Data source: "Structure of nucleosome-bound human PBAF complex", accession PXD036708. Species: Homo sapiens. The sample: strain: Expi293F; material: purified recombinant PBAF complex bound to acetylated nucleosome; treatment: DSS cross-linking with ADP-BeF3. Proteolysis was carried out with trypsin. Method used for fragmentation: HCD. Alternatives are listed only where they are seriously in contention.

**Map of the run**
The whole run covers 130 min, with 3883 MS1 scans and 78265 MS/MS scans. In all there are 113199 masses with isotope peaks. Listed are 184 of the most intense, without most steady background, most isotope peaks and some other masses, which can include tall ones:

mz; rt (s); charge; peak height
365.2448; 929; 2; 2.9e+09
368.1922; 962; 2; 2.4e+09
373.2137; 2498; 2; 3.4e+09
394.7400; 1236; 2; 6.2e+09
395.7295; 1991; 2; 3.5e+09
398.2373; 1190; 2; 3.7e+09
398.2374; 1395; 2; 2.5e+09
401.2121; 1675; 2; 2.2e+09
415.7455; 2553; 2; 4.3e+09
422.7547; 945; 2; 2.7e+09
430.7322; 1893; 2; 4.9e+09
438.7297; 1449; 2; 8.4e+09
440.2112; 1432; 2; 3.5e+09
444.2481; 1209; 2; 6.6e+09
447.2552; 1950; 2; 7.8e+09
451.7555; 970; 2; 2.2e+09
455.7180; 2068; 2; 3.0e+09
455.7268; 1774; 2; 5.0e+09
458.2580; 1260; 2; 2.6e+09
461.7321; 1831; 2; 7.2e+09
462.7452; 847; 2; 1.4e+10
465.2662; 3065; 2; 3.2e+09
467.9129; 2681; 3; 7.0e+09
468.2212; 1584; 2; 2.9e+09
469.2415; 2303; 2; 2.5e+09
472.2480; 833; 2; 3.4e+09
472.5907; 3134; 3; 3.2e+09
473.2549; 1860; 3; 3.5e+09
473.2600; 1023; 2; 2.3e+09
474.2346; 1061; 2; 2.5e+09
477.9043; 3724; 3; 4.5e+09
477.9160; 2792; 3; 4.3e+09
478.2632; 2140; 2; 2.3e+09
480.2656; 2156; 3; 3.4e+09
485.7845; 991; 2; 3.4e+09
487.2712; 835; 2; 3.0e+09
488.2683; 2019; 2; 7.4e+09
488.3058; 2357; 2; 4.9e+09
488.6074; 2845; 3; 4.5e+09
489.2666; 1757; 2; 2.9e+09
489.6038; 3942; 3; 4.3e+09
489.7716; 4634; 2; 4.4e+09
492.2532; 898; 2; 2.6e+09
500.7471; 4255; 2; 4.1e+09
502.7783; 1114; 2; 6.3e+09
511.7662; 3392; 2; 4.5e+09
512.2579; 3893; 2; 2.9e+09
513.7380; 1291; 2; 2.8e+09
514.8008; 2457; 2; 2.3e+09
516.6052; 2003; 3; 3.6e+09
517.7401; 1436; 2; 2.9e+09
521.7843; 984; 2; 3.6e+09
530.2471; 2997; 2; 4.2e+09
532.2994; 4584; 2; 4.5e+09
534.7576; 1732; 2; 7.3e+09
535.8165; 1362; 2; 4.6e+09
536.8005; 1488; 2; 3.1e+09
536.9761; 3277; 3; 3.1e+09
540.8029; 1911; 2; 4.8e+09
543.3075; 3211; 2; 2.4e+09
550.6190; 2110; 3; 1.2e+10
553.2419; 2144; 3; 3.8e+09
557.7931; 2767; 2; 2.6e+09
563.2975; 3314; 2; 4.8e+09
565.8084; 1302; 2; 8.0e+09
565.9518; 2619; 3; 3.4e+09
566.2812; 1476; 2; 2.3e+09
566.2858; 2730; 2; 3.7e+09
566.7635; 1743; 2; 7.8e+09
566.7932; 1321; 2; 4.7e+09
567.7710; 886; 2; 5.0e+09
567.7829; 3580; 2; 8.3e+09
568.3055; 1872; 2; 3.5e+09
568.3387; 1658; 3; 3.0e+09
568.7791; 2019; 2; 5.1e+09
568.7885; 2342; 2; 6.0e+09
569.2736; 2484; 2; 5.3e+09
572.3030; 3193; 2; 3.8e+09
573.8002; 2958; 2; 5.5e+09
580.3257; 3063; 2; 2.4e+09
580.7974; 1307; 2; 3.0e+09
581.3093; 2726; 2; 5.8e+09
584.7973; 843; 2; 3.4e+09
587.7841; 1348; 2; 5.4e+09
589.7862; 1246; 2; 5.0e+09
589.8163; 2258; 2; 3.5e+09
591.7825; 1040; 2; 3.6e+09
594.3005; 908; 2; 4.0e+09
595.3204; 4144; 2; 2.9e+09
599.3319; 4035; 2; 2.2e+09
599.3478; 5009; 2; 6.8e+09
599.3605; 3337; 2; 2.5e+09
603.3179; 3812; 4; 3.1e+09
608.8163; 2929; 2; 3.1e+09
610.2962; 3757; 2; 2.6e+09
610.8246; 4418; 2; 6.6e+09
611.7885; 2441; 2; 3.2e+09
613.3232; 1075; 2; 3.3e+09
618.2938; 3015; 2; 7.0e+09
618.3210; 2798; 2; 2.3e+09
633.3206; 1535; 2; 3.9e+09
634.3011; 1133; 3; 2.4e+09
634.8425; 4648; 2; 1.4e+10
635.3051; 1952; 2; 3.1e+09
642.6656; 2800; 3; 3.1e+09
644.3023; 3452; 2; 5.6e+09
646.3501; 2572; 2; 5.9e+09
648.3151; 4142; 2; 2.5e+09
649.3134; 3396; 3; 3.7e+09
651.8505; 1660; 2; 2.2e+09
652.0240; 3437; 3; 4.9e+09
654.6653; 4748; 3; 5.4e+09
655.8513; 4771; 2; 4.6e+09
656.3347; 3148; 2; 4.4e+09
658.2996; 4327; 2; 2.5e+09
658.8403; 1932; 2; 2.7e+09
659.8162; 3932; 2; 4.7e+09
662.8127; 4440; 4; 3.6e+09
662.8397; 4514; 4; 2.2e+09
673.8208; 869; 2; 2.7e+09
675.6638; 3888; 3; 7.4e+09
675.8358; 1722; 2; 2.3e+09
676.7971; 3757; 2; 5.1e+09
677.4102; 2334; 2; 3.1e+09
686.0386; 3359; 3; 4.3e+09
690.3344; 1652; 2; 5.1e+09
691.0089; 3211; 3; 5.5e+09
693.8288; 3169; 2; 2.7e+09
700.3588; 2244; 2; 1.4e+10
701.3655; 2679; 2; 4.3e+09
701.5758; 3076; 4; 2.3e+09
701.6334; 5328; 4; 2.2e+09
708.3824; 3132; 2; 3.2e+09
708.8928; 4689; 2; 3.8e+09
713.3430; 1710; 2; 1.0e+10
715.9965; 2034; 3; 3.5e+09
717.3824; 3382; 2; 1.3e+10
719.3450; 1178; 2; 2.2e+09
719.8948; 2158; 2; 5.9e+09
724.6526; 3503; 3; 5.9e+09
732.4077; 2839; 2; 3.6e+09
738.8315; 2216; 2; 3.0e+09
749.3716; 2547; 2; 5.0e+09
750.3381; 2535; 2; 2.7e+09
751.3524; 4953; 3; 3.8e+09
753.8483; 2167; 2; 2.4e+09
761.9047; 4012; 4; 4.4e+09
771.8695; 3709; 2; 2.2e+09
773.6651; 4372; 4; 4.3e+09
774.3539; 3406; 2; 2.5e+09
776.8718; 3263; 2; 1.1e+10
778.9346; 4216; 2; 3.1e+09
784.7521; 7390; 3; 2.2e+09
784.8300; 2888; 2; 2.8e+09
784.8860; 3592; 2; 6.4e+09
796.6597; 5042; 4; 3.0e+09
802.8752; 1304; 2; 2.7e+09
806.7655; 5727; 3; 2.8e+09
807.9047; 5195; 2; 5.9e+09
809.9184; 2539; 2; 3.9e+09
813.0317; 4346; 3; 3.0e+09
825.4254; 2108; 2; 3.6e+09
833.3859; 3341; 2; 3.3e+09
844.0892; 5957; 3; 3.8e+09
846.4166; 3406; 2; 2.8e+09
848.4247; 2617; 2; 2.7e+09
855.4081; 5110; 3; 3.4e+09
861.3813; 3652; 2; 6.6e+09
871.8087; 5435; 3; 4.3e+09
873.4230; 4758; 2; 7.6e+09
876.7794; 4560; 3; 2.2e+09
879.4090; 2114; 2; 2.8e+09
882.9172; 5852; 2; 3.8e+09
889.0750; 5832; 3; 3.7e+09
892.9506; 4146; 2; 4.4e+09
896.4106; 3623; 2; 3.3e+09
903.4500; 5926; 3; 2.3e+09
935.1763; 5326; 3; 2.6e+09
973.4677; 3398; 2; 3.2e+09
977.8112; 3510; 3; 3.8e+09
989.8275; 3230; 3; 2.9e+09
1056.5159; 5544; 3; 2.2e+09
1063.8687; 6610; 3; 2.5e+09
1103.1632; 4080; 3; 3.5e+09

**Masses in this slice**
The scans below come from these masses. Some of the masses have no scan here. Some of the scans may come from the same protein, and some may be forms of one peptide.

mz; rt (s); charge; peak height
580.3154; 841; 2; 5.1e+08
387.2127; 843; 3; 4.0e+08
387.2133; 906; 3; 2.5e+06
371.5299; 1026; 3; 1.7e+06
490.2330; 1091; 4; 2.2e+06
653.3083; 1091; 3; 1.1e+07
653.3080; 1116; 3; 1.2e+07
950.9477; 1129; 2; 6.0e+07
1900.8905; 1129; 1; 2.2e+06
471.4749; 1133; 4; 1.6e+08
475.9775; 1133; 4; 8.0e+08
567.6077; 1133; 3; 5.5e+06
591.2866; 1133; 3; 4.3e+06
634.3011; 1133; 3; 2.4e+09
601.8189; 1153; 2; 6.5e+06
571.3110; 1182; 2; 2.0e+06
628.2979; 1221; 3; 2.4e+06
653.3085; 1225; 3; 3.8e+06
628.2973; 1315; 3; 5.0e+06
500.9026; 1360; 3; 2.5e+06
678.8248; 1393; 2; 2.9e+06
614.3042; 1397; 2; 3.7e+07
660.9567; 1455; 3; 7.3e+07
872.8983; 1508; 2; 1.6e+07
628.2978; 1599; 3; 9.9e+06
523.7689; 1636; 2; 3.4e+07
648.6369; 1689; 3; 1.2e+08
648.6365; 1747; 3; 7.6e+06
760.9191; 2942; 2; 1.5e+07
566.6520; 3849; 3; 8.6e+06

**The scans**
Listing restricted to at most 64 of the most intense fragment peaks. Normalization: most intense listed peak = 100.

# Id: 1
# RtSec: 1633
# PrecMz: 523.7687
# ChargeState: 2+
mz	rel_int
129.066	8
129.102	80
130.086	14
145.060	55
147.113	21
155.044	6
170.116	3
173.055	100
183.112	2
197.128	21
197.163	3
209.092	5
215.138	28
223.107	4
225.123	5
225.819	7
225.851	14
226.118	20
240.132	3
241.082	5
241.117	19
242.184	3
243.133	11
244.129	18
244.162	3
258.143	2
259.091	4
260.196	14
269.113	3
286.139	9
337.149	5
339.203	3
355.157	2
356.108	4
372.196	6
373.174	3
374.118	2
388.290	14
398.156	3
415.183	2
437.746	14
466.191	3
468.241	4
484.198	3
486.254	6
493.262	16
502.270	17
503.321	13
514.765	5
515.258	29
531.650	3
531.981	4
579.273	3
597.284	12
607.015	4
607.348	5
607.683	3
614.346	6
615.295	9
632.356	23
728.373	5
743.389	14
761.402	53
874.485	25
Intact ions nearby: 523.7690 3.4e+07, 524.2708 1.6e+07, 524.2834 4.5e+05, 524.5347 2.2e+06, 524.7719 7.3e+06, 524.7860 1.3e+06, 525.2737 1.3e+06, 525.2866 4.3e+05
Candidate sequences:
- [+43.0058]-EIEEDKLK (90%)
From: Protein polybromo-1 (PBRM1, Q86U86)
Annotation: 129.102 = y1-H2O; 130.086 = y1-NH3; 145.060 = a1; 147.113 = y1; 173.055 = b1; 215.138 = IE-CO internal; 225.123 = IE-H2O internal; 241.082 = EE-H2O internal; 242.184 = y2-H2O; 243.133 = IE internal; 244.129 = DK internal; 258.143 = a2; 259.091 = EE internal; 260.196 = y2; 286.139 = b2; 356.108 = EED-H2O internal; 372.196 = y6-H2O²⁺; 374.118 = EED internal; 388.290 = y3; 415.183 = b3; 437.746 = y7²⁺; 486.254 = EDKL internal; 503.321 = y4; 514.765 = prec-H2O²⁺; 515.258 = prec-NH3²⁺; 614.346 = y5-H2O; 632.356 = y5; 743.389 = y6-H2O; 761.402 = y6; 874.485 = y7

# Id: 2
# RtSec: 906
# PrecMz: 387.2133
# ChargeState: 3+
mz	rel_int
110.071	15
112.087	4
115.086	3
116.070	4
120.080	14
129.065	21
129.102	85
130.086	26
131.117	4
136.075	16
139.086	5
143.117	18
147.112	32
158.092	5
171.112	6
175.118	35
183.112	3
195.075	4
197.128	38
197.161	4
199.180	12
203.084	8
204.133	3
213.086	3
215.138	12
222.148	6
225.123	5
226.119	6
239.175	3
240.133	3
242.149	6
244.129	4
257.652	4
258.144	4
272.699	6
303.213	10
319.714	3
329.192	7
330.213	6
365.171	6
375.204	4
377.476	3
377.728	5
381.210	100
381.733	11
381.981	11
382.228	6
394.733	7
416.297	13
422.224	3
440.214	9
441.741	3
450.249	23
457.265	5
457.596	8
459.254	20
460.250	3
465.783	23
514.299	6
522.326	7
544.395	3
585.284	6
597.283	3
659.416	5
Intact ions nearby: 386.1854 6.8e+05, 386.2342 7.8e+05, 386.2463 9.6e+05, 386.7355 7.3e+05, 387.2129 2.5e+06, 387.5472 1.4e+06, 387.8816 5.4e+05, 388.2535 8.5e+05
Candidate sequences:
- EIEEDKLKR (99%)
From: Protein polybromo-1 (PBRM1, Q86U86)
Annotation: 112.087 = immonium R-NH3; 158.092 = y1-NH3; 175.118 = y1; 215.138 = a2; 225.123 = b2-H2O; 272.699 = y4²⁺; 303.213 = y2; 330.213 = y5²⁺; 381.210 = prec-H2O³⁺; 394.733 = y6²⁺; 416.297 = y3; 450.249 = y7-H2O²⁺; 459.254 = y7²⁺; 544.395 = y4; 659.416 = y5

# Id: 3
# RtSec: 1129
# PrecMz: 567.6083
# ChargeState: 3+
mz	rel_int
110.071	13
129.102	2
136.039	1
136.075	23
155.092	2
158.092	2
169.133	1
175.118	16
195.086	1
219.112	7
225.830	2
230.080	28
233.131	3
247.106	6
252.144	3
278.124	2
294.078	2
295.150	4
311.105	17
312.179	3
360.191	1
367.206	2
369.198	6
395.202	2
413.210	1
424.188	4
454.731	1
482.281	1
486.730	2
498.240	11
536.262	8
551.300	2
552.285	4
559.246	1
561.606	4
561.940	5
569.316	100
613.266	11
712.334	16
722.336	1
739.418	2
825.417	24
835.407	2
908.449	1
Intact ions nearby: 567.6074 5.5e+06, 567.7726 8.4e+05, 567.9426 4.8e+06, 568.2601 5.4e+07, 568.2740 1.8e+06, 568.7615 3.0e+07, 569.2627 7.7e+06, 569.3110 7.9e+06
Candidate sequences:
- EKSEDSSGAAGLSGLHR (90%)
From: Protein polybromo-1 (PBRM1, Q86U86)
Annotation: 110.071 = immonium H; 158.092 = y1-NH3; 175.118 = y1; 233.131 = y4-NH3²⁺; 295.150 = y2-NH3; 312.179 = y2; 395.202 = SGLH internal; 482.281 = y4; 551.300 = y5-H2O; 552.285 = y5-NH3; 561.606 = prec-H2O³⁺; 561.940 = prec-NH3³⁺; 569.316 = y5; 722.336 = y15²⁺; 739.418 = y7

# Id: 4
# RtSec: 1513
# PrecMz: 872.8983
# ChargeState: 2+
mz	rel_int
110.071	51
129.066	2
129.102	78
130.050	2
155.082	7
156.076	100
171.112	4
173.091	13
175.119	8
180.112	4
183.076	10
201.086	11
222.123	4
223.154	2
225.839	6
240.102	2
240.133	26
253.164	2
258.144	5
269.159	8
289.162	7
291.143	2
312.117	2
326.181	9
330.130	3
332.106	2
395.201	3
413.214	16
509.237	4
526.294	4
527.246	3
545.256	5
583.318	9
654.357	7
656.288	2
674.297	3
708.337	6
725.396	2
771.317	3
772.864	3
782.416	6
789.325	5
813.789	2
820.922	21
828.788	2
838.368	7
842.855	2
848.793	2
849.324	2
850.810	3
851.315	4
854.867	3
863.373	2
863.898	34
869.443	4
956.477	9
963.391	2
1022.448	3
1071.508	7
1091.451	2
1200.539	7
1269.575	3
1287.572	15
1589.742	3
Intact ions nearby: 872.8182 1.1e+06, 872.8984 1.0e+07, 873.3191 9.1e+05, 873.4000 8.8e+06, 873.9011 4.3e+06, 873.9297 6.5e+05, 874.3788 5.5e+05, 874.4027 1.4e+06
Candidate sequences:
- EAEKSEDSSGAAGLSGLH (99%)
From: Protein polybromo-1 (PBRM1, Q86U86)
Annotation: 110.071 = immonium H; 129.066 = GA internal; 156.076 = y1; 171.112 = GL internal; 173.091 = a2; 183.076 = b2-H2O; 201.086 = b2; 240.133 = EK-H2O internal; 258.144 = EK internal; 269.159 = y2; 312.117 = b3-H2O; 326.181 = y3; 330.130 = b3; 332.106 = SED internal; 395.201 = y4-H2O; 413.214 = y4; 526.294 = y5; 527.246 = b5-H2O; 545.256 = b5; 583.318 = y6; 654.357 = y7; 656.288 = b6-H2O; 674.297 = b6; 708.337 = y15²⁺; 725.396 = y8; 771.317 = b7-H2O; 772.864 = y16²⁺; 782.416 = y9; 789.325 = b7; 863.898 = prec-H2O²⁺; 869.443 = y10; 956.477 = y11; 963.391 = b9; 1071.508 = y12; 1091.451 = b11; 1200.539 = y13; 1269.575 = y14-H2O; 1287.572 = y14; 1589.742 = b17

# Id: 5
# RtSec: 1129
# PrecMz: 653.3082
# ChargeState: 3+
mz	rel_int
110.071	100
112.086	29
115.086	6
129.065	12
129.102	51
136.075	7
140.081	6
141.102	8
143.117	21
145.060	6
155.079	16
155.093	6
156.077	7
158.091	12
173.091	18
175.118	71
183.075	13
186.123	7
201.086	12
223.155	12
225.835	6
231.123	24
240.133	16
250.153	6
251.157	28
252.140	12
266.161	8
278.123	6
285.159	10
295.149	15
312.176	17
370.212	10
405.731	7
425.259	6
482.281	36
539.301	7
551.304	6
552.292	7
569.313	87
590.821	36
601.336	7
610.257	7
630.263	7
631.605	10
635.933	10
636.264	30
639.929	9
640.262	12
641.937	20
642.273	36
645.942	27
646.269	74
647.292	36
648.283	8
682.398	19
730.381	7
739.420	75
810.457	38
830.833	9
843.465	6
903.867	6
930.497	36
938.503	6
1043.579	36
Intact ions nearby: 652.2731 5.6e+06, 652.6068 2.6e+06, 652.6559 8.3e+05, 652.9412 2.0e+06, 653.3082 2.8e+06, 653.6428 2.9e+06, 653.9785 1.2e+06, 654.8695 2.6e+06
Candidate sequences:
- EAEK[+57.0215]SEDSSGAAGLSGLHR (40%)
- EAE[+57.0215]KSEDSSGAAGLSGLHR (15%)
- EAEKSE[+57.0215]DSSGAAGLSGLHR (10%)
- EAEKSED[+57.0215]SSGAAGLSGLHR (5%)
The peaks do not settle the modification site.
From: Protein polybromo-1 (PBRM1, Q86U86), if the peptide is right
Annotation (top candidate): 110.071 = immonium H; 112.086 = immonium R-NH3; 129.065 = GA internal; 145.060 = SG internal; 158.091 = y1-NH3; 173.091 = a2; 175.118 = y1; 183.075 = b2-H2O; 201.086 = b2; 285.159 = y5²⁺; 295.149 = y2-NH3; 312.176 = y2; 370.212 = y7²⁺; 405.731 = y8²⁺; 425.259 = y3; 482.281 = y4; 551.304 = y5-H2O; 552.292 = y5-NH3; 569.313 = y5; 610.257 = b12²⁺; 682.398 = y6; 739.420 = y7; 810.457 = y8; 938.503 = y10

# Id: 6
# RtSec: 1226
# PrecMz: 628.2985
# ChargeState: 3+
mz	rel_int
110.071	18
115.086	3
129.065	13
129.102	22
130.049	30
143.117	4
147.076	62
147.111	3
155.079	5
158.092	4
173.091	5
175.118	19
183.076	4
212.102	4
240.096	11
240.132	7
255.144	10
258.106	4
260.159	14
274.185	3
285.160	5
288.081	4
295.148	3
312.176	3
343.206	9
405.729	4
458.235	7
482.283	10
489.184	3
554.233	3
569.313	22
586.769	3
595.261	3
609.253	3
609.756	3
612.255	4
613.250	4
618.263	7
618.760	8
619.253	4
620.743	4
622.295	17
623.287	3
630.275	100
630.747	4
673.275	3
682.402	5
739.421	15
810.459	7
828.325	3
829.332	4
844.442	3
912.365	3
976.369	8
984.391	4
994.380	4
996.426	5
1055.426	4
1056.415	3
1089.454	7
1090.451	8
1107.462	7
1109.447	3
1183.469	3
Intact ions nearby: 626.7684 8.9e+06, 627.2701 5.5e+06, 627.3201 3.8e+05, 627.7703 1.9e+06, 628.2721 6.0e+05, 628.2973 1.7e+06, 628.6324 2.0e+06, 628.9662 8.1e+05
Candidate sequences:
- EAEKSED[-18.0106]SSGAAGLSGLHR (10%)
- EAEKS[-18.0106]EDSSGAAGLSGLHR (5%)
- EAEKSEDS[-18.0106]SGAAGLSGLHR (5%)
- EAEKSEDSS[-18.0106]GAAGLSGLHR (5%)
The peaks do not settle the modification site.
From: Protein polybromo-1 (PBRM1, Q86U86), if the peptide is right
Annotation (top candidate): 110.071 = immonium H; 158.092 = y1-NH3; 173.091 = a2; 175.118 = y1; 183.076 = b2-H2O; 285.160 = y5²⁺; 295.148 = y2-NH3; 312.176 = y2; 405.729 = y8²⁺; 482.283 = y4; 569.313 = y5; 622.295 = prec-H2O³⁺; 682.402 = y6; 739.421 = y7; 810.459 = y8; 984.391 = b10-H2O; 1055.426 = b11-H2O; 1056.415 = b11-NH3; 1183.469 = b13-H2O

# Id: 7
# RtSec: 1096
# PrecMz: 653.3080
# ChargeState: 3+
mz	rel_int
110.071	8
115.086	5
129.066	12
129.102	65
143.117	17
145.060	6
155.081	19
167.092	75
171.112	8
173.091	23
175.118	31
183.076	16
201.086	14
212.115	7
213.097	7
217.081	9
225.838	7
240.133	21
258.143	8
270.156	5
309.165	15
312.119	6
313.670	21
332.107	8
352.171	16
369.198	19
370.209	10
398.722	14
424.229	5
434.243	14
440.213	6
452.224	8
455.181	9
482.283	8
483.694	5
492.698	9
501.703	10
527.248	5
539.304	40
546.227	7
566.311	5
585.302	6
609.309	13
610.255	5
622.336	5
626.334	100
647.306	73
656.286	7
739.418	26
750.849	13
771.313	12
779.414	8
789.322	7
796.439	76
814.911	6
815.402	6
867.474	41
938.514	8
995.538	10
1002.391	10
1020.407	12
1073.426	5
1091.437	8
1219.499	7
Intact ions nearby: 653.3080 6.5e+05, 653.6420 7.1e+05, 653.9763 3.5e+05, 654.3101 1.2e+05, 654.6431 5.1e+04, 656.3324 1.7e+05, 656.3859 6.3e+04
Against scan 4, this peptide measures about 213.12 Da heavier. Shared peaks include scan 4's b2, b7 and b11. Moved by the same mass: that scan's y1 to 369.198 (y2 here), y2 to 482.283 (y3 here), y3 to 539.304 (y4 here), y4 to 626.334 (y5 here), y5 to 739.418 (y6 here).
Candidate sequences:
- EAEKSEDSSGAAGLSGLH[+57.0215]R (90%)
From: Protein polybromo-1 (PBRM1, Q86U86)
Annotation: 110.071 = immonium H; 129.066 = GA internal; 143.117 = GL-CO internal; 145.060 = SG internal; 171.112 = GL internal; 173.091 = a2; 175.118 = y1; 183.076 = b2-H2O; 201.086 = b2; 217.081 = SE internal; 240.133 = EK-H2O internal; 258.143 = EK internal; 270.156 = y4²⁺; 312.119 = b3-H2O; 313.670 = y5²⁺; 332.107 = SED internal; 352.171 = y2-NH3; 369.198 = y2; 370.209 = y6²⁺; 398.722 = y7²⁺; 434.243 = y8²⁺; 440.213 = b4-H2O; 452.224 = SGLH[+57.0215] internal; 482.283 = y3; 501.703 = b10-H2O²⁺; 527.248 = b5-H2O; 539.304 = y4; 546.227 = b11²⁺; 585.302 = y12²⁺; 609.309 = y5-NH3; 610.255 = b13²⁺; 626.334 = y5; 647.306 = prec-H2O³⁺; 656.286 = b6-H2O; 739.418 = y6; 750.849 = y15²⁺; 771.313 = b7-H2O; 779.414 = y7-NH3; 789.322 = b7; 796.439 = y7; 867.474 = y8; 938.514 = y9; 995.538 = y10; 1002.391 = b10-H2O; 1020.407 = b10; 1073.426 = b11-H2O; 1091.437 = b11; 1219.499 = b13

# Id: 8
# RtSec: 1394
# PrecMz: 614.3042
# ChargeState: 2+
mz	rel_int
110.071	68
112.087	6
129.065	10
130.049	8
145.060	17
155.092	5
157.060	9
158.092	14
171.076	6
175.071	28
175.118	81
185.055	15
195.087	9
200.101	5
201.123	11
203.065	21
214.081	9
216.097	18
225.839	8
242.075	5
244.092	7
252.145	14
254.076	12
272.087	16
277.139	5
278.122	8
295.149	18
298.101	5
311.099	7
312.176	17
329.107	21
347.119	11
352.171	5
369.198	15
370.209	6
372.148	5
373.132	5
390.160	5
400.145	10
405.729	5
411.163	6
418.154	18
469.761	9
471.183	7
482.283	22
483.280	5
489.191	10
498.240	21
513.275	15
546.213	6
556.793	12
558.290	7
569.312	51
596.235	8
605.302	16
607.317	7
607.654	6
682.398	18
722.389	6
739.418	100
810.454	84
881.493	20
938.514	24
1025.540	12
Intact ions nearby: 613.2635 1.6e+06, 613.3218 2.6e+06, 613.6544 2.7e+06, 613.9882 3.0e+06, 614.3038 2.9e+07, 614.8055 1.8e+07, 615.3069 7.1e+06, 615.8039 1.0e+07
Compared with scan 3, the neutral mass is about 473.21 Da lighter. Shared peaks include that scan's y1, y2, y4, y5 and y7.
Candidate sequences:
- DSSGAAGLSGLHR (99%)
From: Protein polybromo-1 (PBRM1, Q86U86)
Annotation: 110.071 = immonium H; 112.087 = immonium R-NH3; 129.065 = GA internal; 145.060 = SG internal; 158.092 = y1-NH3; 175.071 = a2; 175.118 = y1; 185.055 = b2-H2O; 200.101 = GAA internal; 201.123 = LS internal; 203.065 = b2; 216.097 = SGA internal; 272.087 = b3-H2O; 295.149 = y2-NH3; 312.176 = y2; 329.107 = b4-H2O; 347.119 = b4; 370.209 = y7²⁺; 390.160 = a5; 400.145 = b5-H2O; 405.729 = y8²⁺; 418.154 = b5; 469.761 = y10²⁺; 471.183 = b6-H2O; 482.283 = y4; 489.191 = b6; 513.275 = y11²⁺; 546.213 = b7; 556.793 = y12²⁺; 569.312 = y5; 605.302 = prec-H2O²⁺; 682.398 = y6; 722.389 = y7-NH3; 739.418 = y7; 810.454 = y8; 881.493 = y9; 938.514 = y10; 1025.540 = y11

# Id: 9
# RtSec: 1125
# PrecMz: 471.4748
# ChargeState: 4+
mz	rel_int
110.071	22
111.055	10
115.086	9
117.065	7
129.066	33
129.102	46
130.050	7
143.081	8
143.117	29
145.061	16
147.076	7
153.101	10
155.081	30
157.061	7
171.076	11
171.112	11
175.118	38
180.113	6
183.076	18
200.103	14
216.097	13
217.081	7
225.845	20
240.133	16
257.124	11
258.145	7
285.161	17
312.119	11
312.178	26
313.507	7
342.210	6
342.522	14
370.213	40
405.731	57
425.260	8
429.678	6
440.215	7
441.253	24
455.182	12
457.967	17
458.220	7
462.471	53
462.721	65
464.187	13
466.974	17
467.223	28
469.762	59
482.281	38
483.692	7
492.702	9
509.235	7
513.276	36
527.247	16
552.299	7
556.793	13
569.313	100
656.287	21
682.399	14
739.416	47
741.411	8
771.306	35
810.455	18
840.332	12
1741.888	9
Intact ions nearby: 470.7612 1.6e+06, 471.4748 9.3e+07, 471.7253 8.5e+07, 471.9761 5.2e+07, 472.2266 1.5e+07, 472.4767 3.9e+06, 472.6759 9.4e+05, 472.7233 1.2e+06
Against scan 3, this peptide measures about 182.07 Da heavier. The two peak together, so the shorter may have broken off the longer in the ion source. Shared peaks include scan 3's y1, y2, y4, y5 and y7.
Candidate sequences:
- [-18.0106]-EAEKSEDSSGAAGLSGLHR (70%)
From: Protein polybromo-1 (PBRM1, Q86U86), if the peptide is right
Annotation: 110.071 = immonium H; 115.086 = AA-CO internal; 117.065 = SG-CO internal; 129.066 = GA internal; 143.081 = AA internal; 143.117 = GL-CO internal; 145.061 = SG internal; 155.081 = a2; 171.112 = GL internal; 175.118 = y1; 183.076 = b2; 200.103 = GAA internal; 216.097 = SGA internal; 217.081 = SE internal; 240.133 = EK-H2O internal; 257.124 = GAAG internal; 258.145 = EK internal; 285.161 = y5²⁺; 312.119 = b3; 312.178 = y2; 313.507 = y10³⁺; 342.522 = y11³⁺; 370.213 = y7²⁺; 405.731 = y8²⁺; 425.260 = y3; 429.678 = b8²⁺; 440.215 = b4; 441.253 = y9²⁺; 464.187 = b9-H2O²⁺; 466.974 = prec-H2O⁴⁺; 467.223 = prec-NH3⁴⁺; 469.762 = y10²⁺; 482.281 = y4; 492.702 = b10-H2O²⁺; 509.235 = b5-H2O; 513.276 = y11²⁺; 527.247 = b5; 556.793 = y12²⁺; 569.313 = y5; 656.287 = b6; 682.399 = y6; 739.416 = y7; 771.306 = b7; 810.455 = y8; 840.332 = b8-H2O

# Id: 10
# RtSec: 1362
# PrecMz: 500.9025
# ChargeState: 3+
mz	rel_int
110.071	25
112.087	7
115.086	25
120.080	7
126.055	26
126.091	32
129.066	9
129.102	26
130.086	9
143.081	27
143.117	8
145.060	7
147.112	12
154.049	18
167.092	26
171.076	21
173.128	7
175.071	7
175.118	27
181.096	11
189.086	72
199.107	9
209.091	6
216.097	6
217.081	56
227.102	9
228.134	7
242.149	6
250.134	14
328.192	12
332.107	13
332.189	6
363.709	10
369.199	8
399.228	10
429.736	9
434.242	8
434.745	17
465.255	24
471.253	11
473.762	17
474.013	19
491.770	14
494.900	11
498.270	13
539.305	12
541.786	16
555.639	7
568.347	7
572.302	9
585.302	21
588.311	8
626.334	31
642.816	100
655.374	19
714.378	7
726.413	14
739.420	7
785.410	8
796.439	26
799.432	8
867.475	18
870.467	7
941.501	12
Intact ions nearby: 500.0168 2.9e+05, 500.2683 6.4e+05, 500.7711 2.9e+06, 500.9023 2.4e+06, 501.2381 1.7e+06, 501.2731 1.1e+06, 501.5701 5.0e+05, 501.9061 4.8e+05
Compared with scan 3, this peptide measures about 200.12 Da lighter. Shared peaks include that scan's y1. Shifted by that mass: scan 3's y5 to 369.199 (y2 here), y7 to 539.305 (y4 here).
Candidate sequences:
- SEDSSGAAGLSGLH[+57.0215]R (90%)
From: Protein polybromo-1 (PBRM1, Q86U86)
Annotation: 110.071 = immonium H; 112.087 = immonium R-NH3; 115.086 = AA-CO internal; 129.066 = GA internal; 143.081 = AA internal; 145.060 = SG internal; 175.071 = SS internal; 175.118 = y1; 189.086 = a2; 216.097 = SGA internal; 217.081 = b2; 242.149 = AGL internal; 332.107 = b3; 369.199 = y2; 434.242 = y8²⁺; 465.255 = y3-NH3; 494.900 = prec-H2O³⁺; 498.270 = y10²⁺; 539.305 = y4; 541.786 = y11²⁺; 585.302 = y12²⁺; 626.334 = y5; 642.816 = y13²⁺; 739.420 = y6; 796.439 = y7; 867.475 = y8

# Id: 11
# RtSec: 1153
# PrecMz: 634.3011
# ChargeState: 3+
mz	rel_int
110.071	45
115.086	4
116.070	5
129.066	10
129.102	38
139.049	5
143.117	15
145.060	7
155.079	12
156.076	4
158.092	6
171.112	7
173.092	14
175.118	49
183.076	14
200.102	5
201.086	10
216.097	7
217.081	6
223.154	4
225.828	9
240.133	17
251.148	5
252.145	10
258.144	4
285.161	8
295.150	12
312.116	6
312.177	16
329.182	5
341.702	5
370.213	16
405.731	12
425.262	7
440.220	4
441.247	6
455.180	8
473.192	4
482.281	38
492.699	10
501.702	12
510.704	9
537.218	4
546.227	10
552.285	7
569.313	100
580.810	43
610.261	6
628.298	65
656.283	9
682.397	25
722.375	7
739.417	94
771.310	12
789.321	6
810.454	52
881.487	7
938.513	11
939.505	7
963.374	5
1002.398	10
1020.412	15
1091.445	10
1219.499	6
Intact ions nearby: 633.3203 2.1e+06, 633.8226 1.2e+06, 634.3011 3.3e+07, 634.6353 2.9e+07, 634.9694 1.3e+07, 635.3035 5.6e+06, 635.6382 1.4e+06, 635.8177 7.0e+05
Compared with scan 7, the neutral mass is about 57.02 Da lighter. Shared peaks include scan 7's b2, b7, b10, b11, b11²⁺, b13, b13²⁺ and y1. Moved by the same mass, divided by the ion's charge: that scan's y2 to 312.177, y3 to 425.262, y4 to 482.281, y5 to 569.313, y5²⁺ to 285.161.
Candidate sequences:
- EAEKSEDSSGAAGLSGLHR (99%)
From: Protein polybromo-1 (PBRM1, Q86U86)
Annotation: 110.071 = immonium H; 129.066 = GA internal; 143.117 = GL-CO internal; 145.060 = SG internal; 158.092 = y1-NH3; 171.112 = GL internal; 173.092 = a2; 175.118 = y1; 183.076 = b2-H2O; 200.102 = GAA internal; 201.086 = b2; 216.097 = SGA internal; 217.081 = SE internal; 223.154 = LH-CO internal; 240.133 = EK-H2O internal; 251.148 = LH internal; 258.144 = EK internal; 285.161 = y5²⁺; 295.150 = y2-NH3; 312.116 = b3-H2O; 312.177 = y2; 329.182 = AEK internal; 341.702 = y6²⁺; 370.213 = y7²⁺; 405.731 = y8²⁺; 425.262 = y3; 441.247 = y9²⁺; 473.192 = b9-H2O²⁺; 482.281 = y4; 501.702 = b10-H2O²⁺; 510.704 = b10²⁺; 537.218 = b11-H2O²⁺; 546.227 = b11²⁺; 552.285 = y5-NH3; 569.313 = y5; 610.261 = b13²⁺; 628.298 = prec-H2O³⁺; 656.283 = b6-H2O; 682.397 = y6; 739.417 = y7; 771.310 = b7-H2O; 789.321 = b7; 810.454 = y8; 881.487 = y9; 938.513 = y10; 1002.398 = b10-H2O; 1020.412 = b10; 1091.445 = b11; 1219.499 = b13

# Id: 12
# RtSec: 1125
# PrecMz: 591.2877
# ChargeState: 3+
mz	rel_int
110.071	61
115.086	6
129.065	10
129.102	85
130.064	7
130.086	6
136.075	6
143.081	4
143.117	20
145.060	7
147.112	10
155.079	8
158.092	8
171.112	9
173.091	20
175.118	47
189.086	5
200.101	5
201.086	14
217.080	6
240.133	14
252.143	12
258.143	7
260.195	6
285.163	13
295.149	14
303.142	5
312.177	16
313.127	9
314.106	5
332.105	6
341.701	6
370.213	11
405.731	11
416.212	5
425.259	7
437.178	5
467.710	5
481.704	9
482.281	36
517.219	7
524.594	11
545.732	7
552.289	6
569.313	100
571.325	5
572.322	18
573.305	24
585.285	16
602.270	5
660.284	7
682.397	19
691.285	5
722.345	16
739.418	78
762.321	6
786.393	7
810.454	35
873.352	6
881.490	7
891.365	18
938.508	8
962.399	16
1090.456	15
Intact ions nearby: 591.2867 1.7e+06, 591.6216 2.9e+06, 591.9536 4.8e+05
Compared with scan 3, the neutral mass is about 71.04 Da heavier. The two peak together, so the shorter may have broken off the longer in the ion source. Shared peaks include that scan's y1, y2, y4, y5, y7 and y15²⁺.
Candidate sequences:
- AEKSEDSSGAAGLSGLHR (99%)
From: Protein polybromo-1 (PBRM1, Q86U86)
Annotation: 110.071 = immonium H; 115.086 = AA-CO internal; 129.065 = GA internal; 143.081 = AA internal; 143.117 = GL-CO internal; 145.060 = SG internal; 158.092 = y1-NH3; 171.112 = GL internal; 173.091 = a2; 175.118 = y1; 189.086 = SE-CO internal; 200.101 = GAA internal; 201.086 = b2; 217.080 = SE internal; 240.133 = EK-H2O internal; 258.143 = EK internal; 285.163 = y5²⁺; 295.149 = y2-NH3; 312.177 = y2; 332.105 = SED internal; 341.701 = y6²⁺; 370.213 = y7²⁺; 405.731 = y8²⁺; 416.212 = b4; 425.259 = y3; 437.178 = b9-H2O²⁺; 481.704 = b10²⁺; 482.281 = y4; 517.219 = b11²⁺; 524.594 = y16³⁺; 545.732 = b12²⁺; 552.289 = y5-NH3; 569.313 = y5; 585.285 = prec-H2O³⁺; 602.270 = b13²⁺; 660.284 = b6; 682.397 = y6; 722.345 = y15²⁺; 739.418 = y7; 786.393 = y16²⁺; 810.454 = y8; 873.352 = b9-H2O; 881.490 = y9; 891.365 = b9; 938.508 = y10; 962.399 = b10; 1090.456 = b12

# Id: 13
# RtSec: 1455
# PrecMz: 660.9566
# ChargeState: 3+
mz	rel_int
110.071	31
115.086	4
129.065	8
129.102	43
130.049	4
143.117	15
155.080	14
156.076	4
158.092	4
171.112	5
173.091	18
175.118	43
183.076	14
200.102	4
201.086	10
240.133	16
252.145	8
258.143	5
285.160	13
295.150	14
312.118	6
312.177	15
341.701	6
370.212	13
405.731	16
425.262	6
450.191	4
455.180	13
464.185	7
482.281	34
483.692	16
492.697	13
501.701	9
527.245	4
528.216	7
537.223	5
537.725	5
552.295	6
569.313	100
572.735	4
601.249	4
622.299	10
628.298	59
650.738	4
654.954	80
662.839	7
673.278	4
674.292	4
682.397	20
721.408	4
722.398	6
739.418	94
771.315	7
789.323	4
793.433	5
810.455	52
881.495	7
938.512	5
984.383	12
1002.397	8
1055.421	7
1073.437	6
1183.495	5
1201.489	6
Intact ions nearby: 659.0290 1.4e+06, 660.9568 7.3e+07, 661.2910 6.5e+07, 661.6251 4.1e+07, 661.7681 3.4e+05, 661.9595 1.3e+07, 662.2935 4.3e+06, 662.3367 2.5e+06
Relative to scan 7, this peptide measures about 22.95 Da heavier. Recurring here: scan 7's b2, b7 and y1.
Candidate sequences:
- EAEKSEDS[+79.9663]SGAAGLSGLHR (55%)
- EAEKSEDSS[+79.9663]GAAGLSGLHR (40%)
The peaks do not settle the modification site.
From: Protein polybromo-1 (PBRM1, Q86U86)
Annotation (top candidate): 110.071 = immonium H; 129.065 = GA internal; 143.117 = GL-CO internal; 158.092 = y1-NH3; 171.112 = GL internal; 173.091 = a2; 175.118 = y1; 183.076 = b2-H2O; 200.102 = GAA internal; 201.086 = b2; 240.133 = EK-H2O internal; 258.143 = EK internal; 285.160 = y5²⁺; 295.150 = y2-NH3; 312.118 = b3-H2O; 312.177 = y2; 341.701 = y6²⁺; 370.212 = y7²⁺; 405.731 = y8²⁺; 425.262 = y3; 482.281 = y4; 501.701 = b10-H3PO4²⁺; 527.245 = b5-H2O; 537.223 = b11-H3PO4²⁺; 537.725 = b11-H3PO4²⁺ 13C; 569.313 = y5; 572.735 = b12-H3PO4²⁺; 601.249 = b13-H3PO4²⁺; 628.298 = prec-H3PO4³⁺; 654.954 = prec-H2O³⁺; 674.292 = b6; 682.397 = y6; 721.408 = y7-H2O; 722.398 = y7-NH3; 739.418 = y7; 771.315 = b7-H2O; 789.323 = b7; 793.433 = y8-NH3; 810.455 = y8; 881.495 = y9; 938.512 = y10; 1002.397 = b10-H3PO4; 1073.437 = b11-H3PO4; 1201.489 = b13-H3PO4

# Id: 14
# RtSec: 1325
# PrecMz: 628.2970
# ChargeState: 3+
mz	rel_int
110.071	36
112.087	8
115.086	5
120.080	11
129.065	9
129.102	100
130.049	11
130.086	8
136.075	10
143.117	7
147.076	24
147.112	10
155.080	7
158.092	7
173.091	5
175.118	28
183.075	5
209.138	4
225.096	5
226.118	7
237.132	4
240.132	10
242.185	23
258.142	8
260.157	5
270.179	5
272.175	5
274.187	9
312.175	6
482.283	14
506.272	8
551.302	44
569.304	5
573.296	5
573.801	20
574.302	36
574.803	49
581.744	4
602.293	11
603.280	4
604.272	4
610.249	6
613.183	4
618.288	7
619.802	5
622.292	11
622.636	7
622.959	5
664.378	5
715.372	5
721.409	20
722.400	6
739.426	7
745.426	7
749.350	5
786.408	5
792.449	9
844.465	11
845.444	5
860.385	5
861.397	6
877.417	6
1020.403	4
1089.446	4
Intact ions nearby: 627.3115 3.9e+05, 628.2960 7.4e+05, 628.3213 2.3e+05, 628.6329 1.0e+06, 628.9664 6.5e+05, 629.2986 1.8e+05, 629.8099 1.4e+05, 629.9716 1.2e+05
Against scan 11, the neutral mass is about 18.01 Da lighter. The peaks in common include scan 11's b10, b13²⁺, y1, y2 and y4. Moved by the same mass: that scan's y5 to 551.302, y6 to 664.378, y7 to 721.409, y8 to 792.449.
Candidate sequences:
- EAEKSEDSSGAAGLS[-18.0106]GLHR (90%)
From: Protein polybromo-1 (PBRM1, Q86U86)
Annotation: 110.071 = immonium H; 112.087 = immonium R-NH3; 158.092 = y1-NH3; 173.091 = a2; 175.118 = y1; 183.075 = b2-H2O; 240.132 = GLS[-18.0106] internal; 312.175 = y2; 482.283 = y4; 551.302 = y5; 581.744 = b12²⁺; 610.249 = b13²⁺; 622.292 = prec-H2O³⁺; 622.636 = prec-NH3³⁺; 664.378 = y6; 721.409 = y7; 792.449 = y8; 877.417 = y18²⁺; 1020.403 = b10

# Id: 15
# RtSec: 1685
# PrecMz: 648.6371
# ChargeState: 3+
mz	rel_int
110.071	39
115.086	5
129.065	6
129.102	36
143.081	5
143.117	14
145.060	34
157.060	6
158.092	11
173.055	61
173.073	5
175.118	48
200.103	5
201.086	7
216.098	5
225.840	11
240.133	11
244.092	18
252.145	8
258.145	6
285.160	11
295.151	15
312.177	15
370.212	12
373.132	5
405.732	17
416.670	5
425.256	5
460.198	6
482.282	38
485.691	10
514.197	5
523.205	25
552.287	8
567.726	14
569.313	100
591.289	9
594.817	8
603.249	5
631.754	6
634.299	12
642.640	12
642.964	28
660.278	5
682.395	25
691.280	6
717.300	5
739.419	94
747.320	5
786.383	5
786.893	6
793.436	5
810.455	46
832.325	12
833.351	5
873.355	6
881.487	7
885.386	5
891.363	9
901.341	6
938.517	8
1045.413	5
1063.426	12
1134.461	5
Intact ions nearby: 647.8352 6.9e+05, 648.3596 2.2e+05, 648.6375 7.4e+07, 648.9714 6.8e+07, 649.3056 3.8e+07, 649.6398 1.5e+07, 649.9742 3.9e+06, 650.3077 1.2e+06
Relative to scan 11, this peptide measures about 43.01 Da heavier. Shared peaks include that scan's y5²⁺, y6, y7, y7²⁺, y8, y8²⁺, y9 and y10. Shifted by that mass, divided by the ion's charge: that scan's b2 to 244.092, b7 to 832.325, b10 to 1063.426, b11 to 1134.461, b11²⁺ to 567.726.
Candidate sequences:
- [+43.0058]-EAEKSEDSSGAAGLSGLHR (90%)
From: Protein polybromo-1 (PBRM1, Q86U86)
Annotation: 110.071 = immonium H; 115.086 = AA-CO internal; 129.065 = GA internal; 143.081 = AA internal; 145.060 = a1; 158.092 = y1-NH3; 173.055 = b1; 175.118 = y1; 200.103 = GAA internal; 201.086 = AE internal; 216.098 = a2; 240.133 = EK-H2O internal; 244.092 = b2; 258.145 = EK internal; 285.160 = y5²⁺; 295.151 = y2-NH3; 312.177 = y2; 370.212 = y7²⁺; 373.132 = b3; 405.732 = y8²⁺; 416.670 = b7²⁺; 425.256 = y3; 482.282 = y4; 523.205 = b10-H2O²⁺; 552.287 = y5-NH3; 567.726 = b11²⁺; 569.313 = y5; 591.289 = y18³⁺; 603.249 = b12²⁺; 631.754 = b13²⁺; 642.640 = prec-H2O³⁺; 642.964 = prec-NH3³⁺; 682.395 = y6; 717.300 = b6; 739.419 = y7; 786.383 = y16²⁺; 793.436 = y8-NH3; 810.455 = y8; 832.325 = b7; 881.487 = y9; 885.386 = b18²⁺; 901.341 = b8-H2O; 938.517 = y10; 1045.413 = b10-H2O; 1063.426 = b10; 1134.461 = b11

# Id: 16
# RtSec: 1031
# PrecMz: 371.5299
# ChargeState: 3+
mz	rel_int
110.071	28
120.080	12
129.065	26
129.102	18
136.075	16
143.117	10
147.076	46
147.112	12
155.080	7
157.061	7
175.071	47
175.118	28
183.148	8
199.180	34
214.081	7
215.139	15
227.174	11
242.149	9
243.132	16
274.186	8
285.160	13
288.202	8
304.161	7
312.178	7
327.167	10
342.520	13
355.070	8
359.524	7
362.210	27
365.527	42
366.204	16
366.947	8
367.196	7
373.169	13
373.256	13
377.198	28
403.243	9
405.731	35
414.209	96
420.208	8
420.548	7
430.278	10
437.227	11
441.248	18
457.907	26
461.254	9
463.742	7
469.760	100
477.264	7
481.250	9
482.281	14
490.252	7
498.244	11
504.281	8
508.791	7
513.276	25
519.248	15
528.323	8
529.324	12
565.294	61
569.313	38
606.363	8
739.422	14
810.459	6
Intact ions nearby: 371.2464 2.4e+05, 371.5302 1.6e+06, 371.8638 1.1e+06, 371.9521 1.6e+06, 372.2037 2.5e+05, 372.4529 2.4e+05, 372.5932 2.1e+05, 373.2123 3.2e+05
Relative to scan 8, this peptide measures about 115.03 Da lighter. The peaks in common include that scan's y2, y4, y5, y7, y8, y8²⁺, y10²⁺ and y11²⁺.
Candidate sequences:
- SSGAAGLSGLHR (99%)
From: Protein polybromo-1 (PBRM1, Q86U86)
Annotation: 110.071 = immonium H; 129.065 = GA internal; 147.076 = a2; 157.061 = b2-H2O; 175.071 = b2; 175.118 = y1; 214.081 = b3-H2O; 242.149 = AGL internal; 285.160 = y5²⁺; 312.178 = y2; 342.520 = y11³⁺; 365.527 = prec-H2O³⁺; 405.731 = y8²⁺; 441.248 = y9²⁺; 469.760 = y10²⁺; 482.281 = y4; 513.276 = y11²⁺; 569.313 = y5; 739.422 = y7; 810.459 = y8

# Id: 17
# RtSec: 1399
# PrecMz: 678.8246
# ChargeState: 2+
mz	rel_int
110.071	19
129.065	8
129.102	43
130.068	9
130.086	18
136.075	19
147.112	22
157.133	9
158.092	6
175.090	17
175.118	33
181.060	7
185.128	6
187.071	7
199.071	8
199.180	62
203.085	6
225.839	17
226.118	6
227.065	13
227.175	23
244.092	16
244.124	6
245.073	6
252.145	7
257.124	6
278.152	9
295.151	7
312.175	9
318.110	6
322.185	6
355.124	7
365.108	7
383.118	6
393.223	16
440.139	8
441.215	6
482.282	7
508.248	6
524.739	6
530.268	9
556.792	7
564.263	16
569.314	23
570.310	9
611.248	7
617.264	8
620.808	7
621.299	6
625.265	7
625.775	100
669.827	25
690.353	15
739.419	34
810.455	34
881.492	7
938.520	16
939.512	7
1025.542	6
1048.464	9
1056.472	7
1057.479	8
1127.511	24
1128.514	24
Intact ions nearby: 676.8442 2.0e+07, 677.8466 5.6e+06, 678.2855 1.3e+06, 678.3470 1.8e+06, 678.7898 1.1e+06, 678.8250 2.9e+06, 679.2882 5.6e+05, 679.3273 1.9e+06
Compared with scan 8, this peptide measures about 129.04 Da heavier. Recurring here: scan 8's y4, y5, y7, y8, y9, y10, y11 and y12²⁺.
Candidate sequences:
- EDSSGAAGLSGLHR (99%)
From: Protein polybromo-1 (PBRM1, Q86U86)
Annotation: 110.071 = immonium H; 158.092 = y1-NH3; 175.118 = y1; 227.065 = b2-H2O; 245.073 = b2; 257.124 = GAAG internal; 295.151 = y2-NH3; 312.175 = y2; 482.282 = y4; 556.792 = y12²⁺; 569.314 = y5; 669.827 = prec-H2O²⁺; 739.419 = y7; 810.455 = y8; 881.492 = y9; 938.520 = y10; 1025.542 = y11

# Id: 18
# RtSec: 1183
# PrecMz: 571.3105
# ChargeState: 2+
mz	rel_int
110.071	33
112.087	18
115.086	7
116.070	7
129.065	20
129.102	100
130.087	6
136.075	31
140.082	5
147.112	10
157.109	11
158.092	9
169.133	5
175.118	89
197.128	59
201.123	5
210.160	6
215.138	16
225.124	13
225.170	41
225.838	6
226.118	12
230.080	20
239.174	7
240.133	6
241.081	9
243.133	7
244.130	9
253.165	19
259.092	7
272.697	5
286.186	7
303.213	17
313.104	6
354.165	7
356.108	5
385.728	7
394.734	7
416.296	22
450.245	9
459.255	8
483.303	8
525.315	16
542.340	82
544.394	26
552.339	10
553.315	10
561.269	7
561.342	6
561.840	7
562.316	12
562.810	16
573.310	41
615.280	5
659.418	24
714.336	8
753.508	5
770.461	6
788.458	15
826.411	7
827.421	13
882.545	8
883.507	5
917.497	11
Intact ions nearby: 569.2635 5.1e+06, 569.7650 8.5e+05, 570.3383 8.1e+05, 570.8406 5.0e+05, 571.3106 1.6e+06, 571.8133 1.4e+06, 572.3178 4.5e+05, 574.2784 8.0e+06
Against scan 2, the neutral mass is about 18.01 Da lighter. Shared peaks include that scan's y1, y2, y3, y4, y4²⁺, y5, y6²⁺ and y7²⁺.
Candidate sequences:
- [-18.0106]-EIEEDKLKR (70%)
From: Protein polybromo-1 (PBRM1, Q86U86), if the peptide is right
Annotation: 112.087 = immonium R-NH3; 157.109 = y1-H2O; 158.092 = y1-NH3; 175.118 = y1; 197.128 = a2; 225.124 = b2; 272.697 = y4²⁺; 286.186 = y2-NH3; 303.213 = y2; 354.165 = b3; 385.728 = y6-H2O²⁺; 394.734 = y6²⁺; 416.296 = y3; 450.245 = y7-H2O²⁺; 459.255 = y7²⁺; 544.394 = y4; 659.418 = y5; 788.458 = y6; 917.497 = y7

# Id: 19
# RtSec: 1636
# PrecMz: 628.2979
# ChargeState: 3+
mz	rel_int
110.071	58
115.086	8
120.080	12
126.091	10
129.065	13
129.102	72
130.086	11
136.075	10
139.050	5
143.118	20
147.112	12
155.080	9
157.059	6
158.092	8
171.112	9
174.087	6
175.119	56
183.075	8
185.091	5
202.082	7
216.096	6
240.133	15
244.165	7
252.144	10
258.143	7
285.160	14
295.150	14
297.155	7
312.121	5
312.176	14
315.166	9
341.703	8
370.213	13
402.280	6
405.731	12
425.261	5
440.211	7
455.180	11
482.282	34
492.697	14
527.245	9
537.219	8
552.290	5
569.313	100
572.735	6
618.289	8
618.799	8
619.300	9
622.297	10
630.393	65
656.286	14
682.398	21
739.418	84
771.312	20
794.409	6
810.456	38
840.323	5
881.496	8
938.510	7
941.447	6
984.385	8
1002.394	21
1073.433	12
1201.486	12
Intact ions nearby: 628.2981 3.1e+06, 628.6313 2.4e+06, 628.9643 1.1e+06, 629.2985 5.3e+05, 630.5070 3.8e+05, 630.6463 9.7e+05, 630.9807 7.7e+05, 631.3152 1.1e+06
Relative to scan 11, the neutral mass is about 18.01 Da lighter. The peaks in common include that scan's y6, y6²⁺, y7, y7²⁺, y8, y8²⁺, y9 and y10. Moved by the same mass, divided by the ion's charge: scan 11's b2 to 183.075, b7 to 771.312, b10 to 1002.394, b11 to 1073.433, b11²⁺ to 537.219.
Candidate sequences:
- [-18.0106]-EAEKSEDSSGAAGLSGLHR (70%)
From: Protein polybromo-1 (PBRM1, Q86U86), if the peptide is right
Annotation: 110.071 = immonium H; 129.065 = GA internal; 143.118 = GL-CO internal; 155.080 = a2; 158.092 = y1-NH3; 171.112 = GL internal; 175.119 = y1; 183.075 = b2; 216.096 = SGA internal; 240.133 = EK-H2O internal; 258.143 = EK internal; 285.160 = y5²⁺; 295.150 = y2-NH3; 312.121 = b3; 312.176 = y2; 315.166 = GLSG internal; 341.703 = y6²⁺; 370.213 = y7²⁺; 405.731 = y8²⁺; 425.261 = y3; 440.211 = b4; 482.282 = y4; 492.697 = b10-H2O²⁺; 527.245 = b5; 537.219 = b11²⁺; 552.290 = y5-NH3; 569.313 = y5; 572.735 = b12²⁺; 622.297 = prec-H2O³⁺; 656.286 = b6; 682.398 = y6; 739.418 = y7; 771.312 = b7; 810.456 = y8; 840.323 = b8-H2O; 881.496 = y9; 938.510 = y10; 984.385 = b10-H2O; 1002.394 = b10; 1073.433 = b11; 1201.486 = b13

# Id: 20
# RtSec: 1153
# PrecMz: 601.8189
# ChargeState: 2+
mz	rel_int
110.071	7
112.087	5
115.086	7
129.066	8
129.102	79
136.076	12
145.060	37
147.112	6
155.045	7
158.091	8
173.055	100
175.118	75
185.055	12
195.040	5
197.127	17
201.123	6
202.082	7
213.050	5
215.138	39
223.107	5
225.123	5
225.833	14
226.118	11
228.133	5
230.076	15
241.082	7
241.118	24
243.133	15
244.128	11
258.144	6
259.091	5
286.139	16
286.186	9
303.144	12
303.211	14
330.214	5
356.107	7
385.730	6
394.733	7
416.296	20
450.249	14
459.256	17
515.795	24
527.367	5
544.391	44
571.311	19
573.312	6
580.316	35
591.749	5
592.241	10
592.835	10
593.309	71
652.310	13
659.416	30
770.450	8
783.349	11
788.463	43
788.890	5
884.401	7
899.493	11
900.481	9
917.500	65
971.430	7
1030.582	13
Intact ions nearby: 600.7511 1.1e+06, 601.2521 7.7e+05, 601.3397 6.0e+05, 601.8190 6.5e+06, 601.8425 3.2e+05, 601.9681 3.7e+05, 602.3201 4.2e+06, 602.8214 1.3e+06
Compared with scan 2, this peptide measures about 43.01 Da heavier. Recurring here: that scan's y1, y2, y3, y4, y5, y5²⁺, y6²⁺ and y7²⁺.
Candidate sequences:
- [+43.0058]-EIEEDKLKR (90%)
From: Protein polybromo-1 (PBRM1, Q86U86)
Annotation: 112.087 = immonium R-NH3; 145.060 = a1; 158.091 = y1-NH3; 173.055 = b1; 175.118 = y1; 215.138 = IE-CO internal; 225.123 = IE-H2O internal; 241.082 = EE-H2O internal; 243.133 = IE internal; 244.128 = DK internal; 258.144 = a2; 259.091 = EE internal; 286.139 = b2; 286.186 = y2-NH3; 303.211 = y2; 330.214 = y5²⁺; 385.730 = y6-H2O²⁺; 394.733 = y6²⁺; 416.296 = y3; 450.249 = y7-H2O²⁺; 459.256 = y7²⁺; 515.795 = y8²⁺; 527.367 = y4-NH3; 544.391 = y4; 593.309 = prec-NH3²⁺; 659.416 = y5; 770.450 = y6-H2O; 788.463 = y6; 899.493 = y7-H2O; 900.481 = y7-NH3; 917.500 = y7; 1030.582 = y8

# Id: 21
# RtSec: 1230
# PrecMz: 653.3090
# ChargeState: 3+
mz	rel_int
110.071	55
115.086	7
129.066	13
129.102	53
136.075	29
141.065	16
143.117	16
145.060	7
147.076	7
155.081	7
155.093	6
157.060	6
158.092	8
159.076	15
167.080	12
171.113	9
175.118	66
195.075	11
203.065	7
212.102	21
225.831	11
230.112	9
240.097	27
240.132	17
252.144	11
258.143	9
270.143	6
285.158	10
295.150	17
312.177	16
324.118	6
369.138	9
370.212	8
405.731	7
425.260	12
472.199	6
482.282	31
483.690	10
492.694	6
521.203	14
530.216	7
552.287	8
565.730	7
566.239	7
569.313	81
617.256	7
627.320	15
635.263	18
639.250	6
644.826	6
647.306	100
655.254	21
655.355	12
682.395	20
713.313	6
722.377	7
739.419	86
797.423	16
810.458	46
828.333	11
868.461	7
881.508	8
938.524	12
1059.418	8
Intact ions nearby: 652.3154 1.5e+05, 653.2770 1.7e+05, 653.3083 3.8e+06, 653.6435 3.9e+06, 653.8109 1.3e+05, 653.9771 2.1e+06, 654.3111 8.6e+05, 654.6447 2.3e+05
Candidate sequences:
- [+57.0215]-EAEKSEDSSGAAGLSGLHR (40%)
- E[+57.0215]AEKSEDSSGAAGLSGLHR (25%)
The peaks do not settle the modification site.
From: Protein polybromo-1 (PBRM1, Q86U86), if the peptide is right
Annotation (top candidate): 110.071 = immonium H; 129.066 = GA internal; 143.117 = GL-CO internal; 145.060 = SG internal; 158.092 = y1-NH3; 159.076 = a1; 171.113 = GL internal; 175.118 = y1; 203.065 = DS internal; 230.112 = a2; 240.097 = b2-H2O; 240.132 = EK-H2O internal; 258.143 = EK internal; 285.158 = y5²⁺; 295.150 = y2-NH3; 312.177 = y2; 369.138 = b3-H2O; 370.212 = y7²⁺; 405.731 = y8²⁺; 425.260 = y3; 482.282 = y4; 530.216 = b10-H2O²⁺; 552.287 = y5-NH3; 565.730 = b11-H2O²⁺; 569.313 = y5; 647.306 = prec-H2O³⁺; 682.395 = y6; 713.313 = b6-H2O; 739.419 = y7; 810.458 = y8; 828.333 = b7-H2O; 1059.418 = b10-H2O

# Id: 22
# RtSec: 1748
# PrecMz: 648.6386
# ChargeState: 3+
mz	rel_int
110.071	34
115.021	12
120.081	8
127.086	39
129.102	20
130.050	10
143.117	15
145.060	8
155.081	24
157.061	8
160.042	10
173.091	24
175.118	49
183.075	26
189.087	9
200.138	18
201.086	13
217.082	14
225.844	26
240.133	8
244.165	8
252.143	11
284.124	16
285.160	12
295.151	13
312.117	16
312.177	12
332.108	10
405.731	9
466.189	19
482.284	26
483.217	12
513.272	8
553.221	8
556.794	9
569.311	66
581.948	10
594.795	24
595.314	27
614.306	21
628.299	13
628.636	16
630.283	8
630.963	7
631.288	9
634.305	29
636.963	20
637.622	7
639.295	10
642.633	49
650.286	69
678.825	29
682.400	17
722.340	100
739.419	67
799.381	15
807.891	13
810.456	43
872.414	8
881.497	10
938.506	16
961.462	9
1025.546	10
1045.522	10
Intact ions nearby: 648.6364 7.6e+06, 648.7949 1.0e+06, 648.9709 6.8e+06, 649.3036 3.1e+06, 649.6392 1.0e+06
Same precursor as scan 15. A modification may sit on another residue here, which would move the fragments between the two sites. The peaks in common include that scan's y5, y5²⁺, y6, y7, y8, y8²⁺, y9 and y10.
Candidate sequences:
- EAEK[+43.0058]SEDSSGAAGLSGLHR (90%)
From: Protein polybromo-1 (PBRM1, Q86U86)
Annotation: 110.071 = immonium H; 145.060 = SG internal; 173.091 = a2; 175.118 = y1; 183.075 = b2-H2O; 189.087 = SE-CO internal; 201.086 = b2; 217.082 = SE internal; 285.160 = y5²⁺; 295.151 = y2-NH3; 312.117 = b3-H2O; 312.177 = y2; 332.108 = SED internal; 405.731 = y8²⁺; 482.284 = y4; 483.217 = b4-H2O; 513.272 = y11²⁺; 556.794 = y12²⁺; 569.311 = y5; 581.948 = y17³⁺; 614.306 = y13²⁺; 642.633 = prec-H2O³⁺; 678.825 = y14²⁺; 682.400 = y6; 722.340 = y15²⁺; 739.419 = y7; 799.381 = y16-NH3²⁺; 807.891 = y16²⁺; 810.456 = y8; 872.414 = y17²⁺; 881.497 = y9; 938.506 = y10; 1025.546 = y11

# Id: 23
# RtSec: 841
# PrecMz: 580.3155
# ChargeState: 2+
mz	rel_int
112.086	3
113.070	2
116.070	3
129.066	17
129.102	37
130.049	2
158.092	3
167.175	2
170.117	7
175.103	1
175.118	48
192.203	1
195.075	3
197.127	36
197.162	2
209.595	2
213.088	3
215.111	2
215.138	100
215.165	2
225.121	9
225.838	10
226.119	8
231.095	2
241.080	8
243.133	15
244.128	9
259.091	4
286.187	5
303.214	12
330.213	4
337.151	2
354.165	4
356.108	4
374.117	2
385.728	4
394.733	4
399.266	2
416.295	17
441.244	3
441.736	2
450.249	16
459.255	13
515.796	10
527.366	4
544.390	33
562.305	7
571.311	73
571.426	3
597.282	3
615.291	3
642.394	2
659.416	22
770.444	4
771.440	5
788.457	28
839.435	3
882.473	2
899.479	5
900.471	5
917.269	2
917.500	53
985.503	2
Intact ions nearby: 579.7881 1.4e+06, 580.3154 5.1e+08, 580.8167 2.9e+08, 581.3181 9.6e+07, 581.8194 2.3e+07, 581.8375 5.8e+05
The same neutral mass as scan 2, at another charge. Shared peaks include that scan's y1, y2, y3, y4, y5, y5²⁺, y6²⁺ and y7²⁺.
Candidate sequences:
- EIEEDKLKR (99%)
From: Protein polybromo-1 (PBRM1, Q86U86)
Annotation: 112.086 = immonium R-NH3; 158.092 = y1-NH3; 175.118 = y1; 215.138 = a2; 225.121 = b2-H2O; 231.095 = EE-CO internal; 241.080 = EE-H2O internal; 243.133 = b2; 244.128 = DK internal; 259.091 = EE internal; 286.187 = y2-NH3; 303.214 = y2; 330.213 = y5²⁺; 354.165 = b3-H2O; 356.108 = EED-H2O internal; 374.117 = EED internal; 385.728 = y6-H2O²⁺; 394.733 = y6²⁺; 399.266 = y3-NH3; 416.295 = y3; 450.249 = y7-H2O²⁺; 459.255 = y7²⁺; 515.796 = y8²⁺; 527.366 = y4-NH3; 544.390 = y4; 571.311 = prec-H2O²⁺; 642.394 = y5-NH3; 659.416 = y5; 770.444 = y6-H2O; 771.440 = y6-NH3; 788.457 = y6; 900.471 = y7-NH3; 917.500 = y7

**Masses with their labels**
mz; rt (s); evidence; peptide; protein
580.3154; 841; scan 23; EIEEDKLKR; PBRM1
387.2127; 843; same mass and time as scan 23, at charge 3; EIEEDKLKR; PBRM1
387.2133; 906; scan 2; EIEEDKLKR; PBRM1
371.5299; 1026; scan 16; SSGAAGLSGLHR; PBRM1
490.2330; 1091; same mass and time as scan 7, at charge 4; EAEKSEDSSGAAGLSGLH[+57.0215]R; PBRM1
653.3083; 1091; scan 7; EAEKSEDSSGAAGLSGLH[+57.0215]R; PBRM1
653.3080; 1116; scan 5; EAEK[+57.0215]SEDSSGAAGLSGLHR (only a guess); PBRM1, if the peptide is right
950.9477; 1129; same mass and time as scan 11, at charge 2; EAEKSEDSSGAAGLSGLHR; PBRM1
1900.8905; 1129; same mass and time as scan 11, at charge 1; EAEKSEDSSGAAGLSGLHR; PBRM1
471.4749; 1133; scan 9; [-18.0106]-EAEKSEDSSGAAGLSGLHR (uncertain); PBRM1, if the peptide is right
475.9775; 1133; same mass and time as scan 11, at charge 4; EAEKSEDSSGAAGLSGLHR; PBRM1
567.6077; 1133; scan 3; EKSEDSSGAAGLSGLHR; PBRM1
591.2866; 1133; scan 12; AEKSEDSSGAAGLSGLHR; PBRM1
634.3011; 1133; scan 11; EAEKSEDSSGAAGLSGLHR; PBRM1
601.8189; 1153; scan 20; [+43.0058]-EIEEDKLKR; PBRM1
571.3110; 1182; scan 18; [-18.0106]-EIEEDKLKR (uncertain); PBRM1, if the peptide is right
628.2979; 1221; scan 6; EAEKSED[-18.0106]SSGAAGLSGLHR (only a guess); PBRM1, if the peptide is right
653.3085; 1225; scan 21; [+57.0215]-EAEKSEDSSGAAGLSGLHR (only a guess); PBRM1, if the peptide is right
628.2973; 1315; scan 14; EAEKSEDSSGAAGLS[-18.0106]GLHR; PBRM1
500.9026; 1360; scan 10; SEDSSGAAGLSGLH[+57.0215]R; PBRM1
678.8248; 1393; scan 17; EDSSGAAGLSGLHR; PBRM1
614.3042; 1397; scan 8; DSSGAAGLSGLHR; PBRM1
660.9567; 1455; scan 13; EAEKSEDS[+79.9663]SGAAGLSGLHR (site uncertain); PBRM1
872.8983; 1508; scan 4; EAEKSEDSSGAAGLSGLH; PBRM1
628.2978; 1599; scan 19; [-18.0106]-EAEKSEDSSGAAGLSGLHR (uncertain); PBRM1, if the peptide is right
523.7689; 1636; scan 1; [+43.0058]-EIEEDKLK; PBRM1
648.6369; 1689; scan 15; [+43.0058]-EAEKSEDSSGAAGLSGLHR; PBRM1
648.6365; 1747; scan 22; EAEK[+43.0058]SEDSSGAAGLSGLHR; PBRM1
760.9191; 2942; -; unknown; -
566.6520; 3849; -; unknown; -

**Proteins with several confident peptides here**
- Scans 1, 2, 3, 4, 7, 8, 10, 11, 12, 13, 14, 15, 16, 17, 20, 22 and 23: 10 peptides of Protein polybromo-1 (PBRM1, Q86U86). These scans cover residues 913-921 and 927-945 of its 1689 residues. Scans 5, 6, 9, 18, 19 and 21 may belong here too.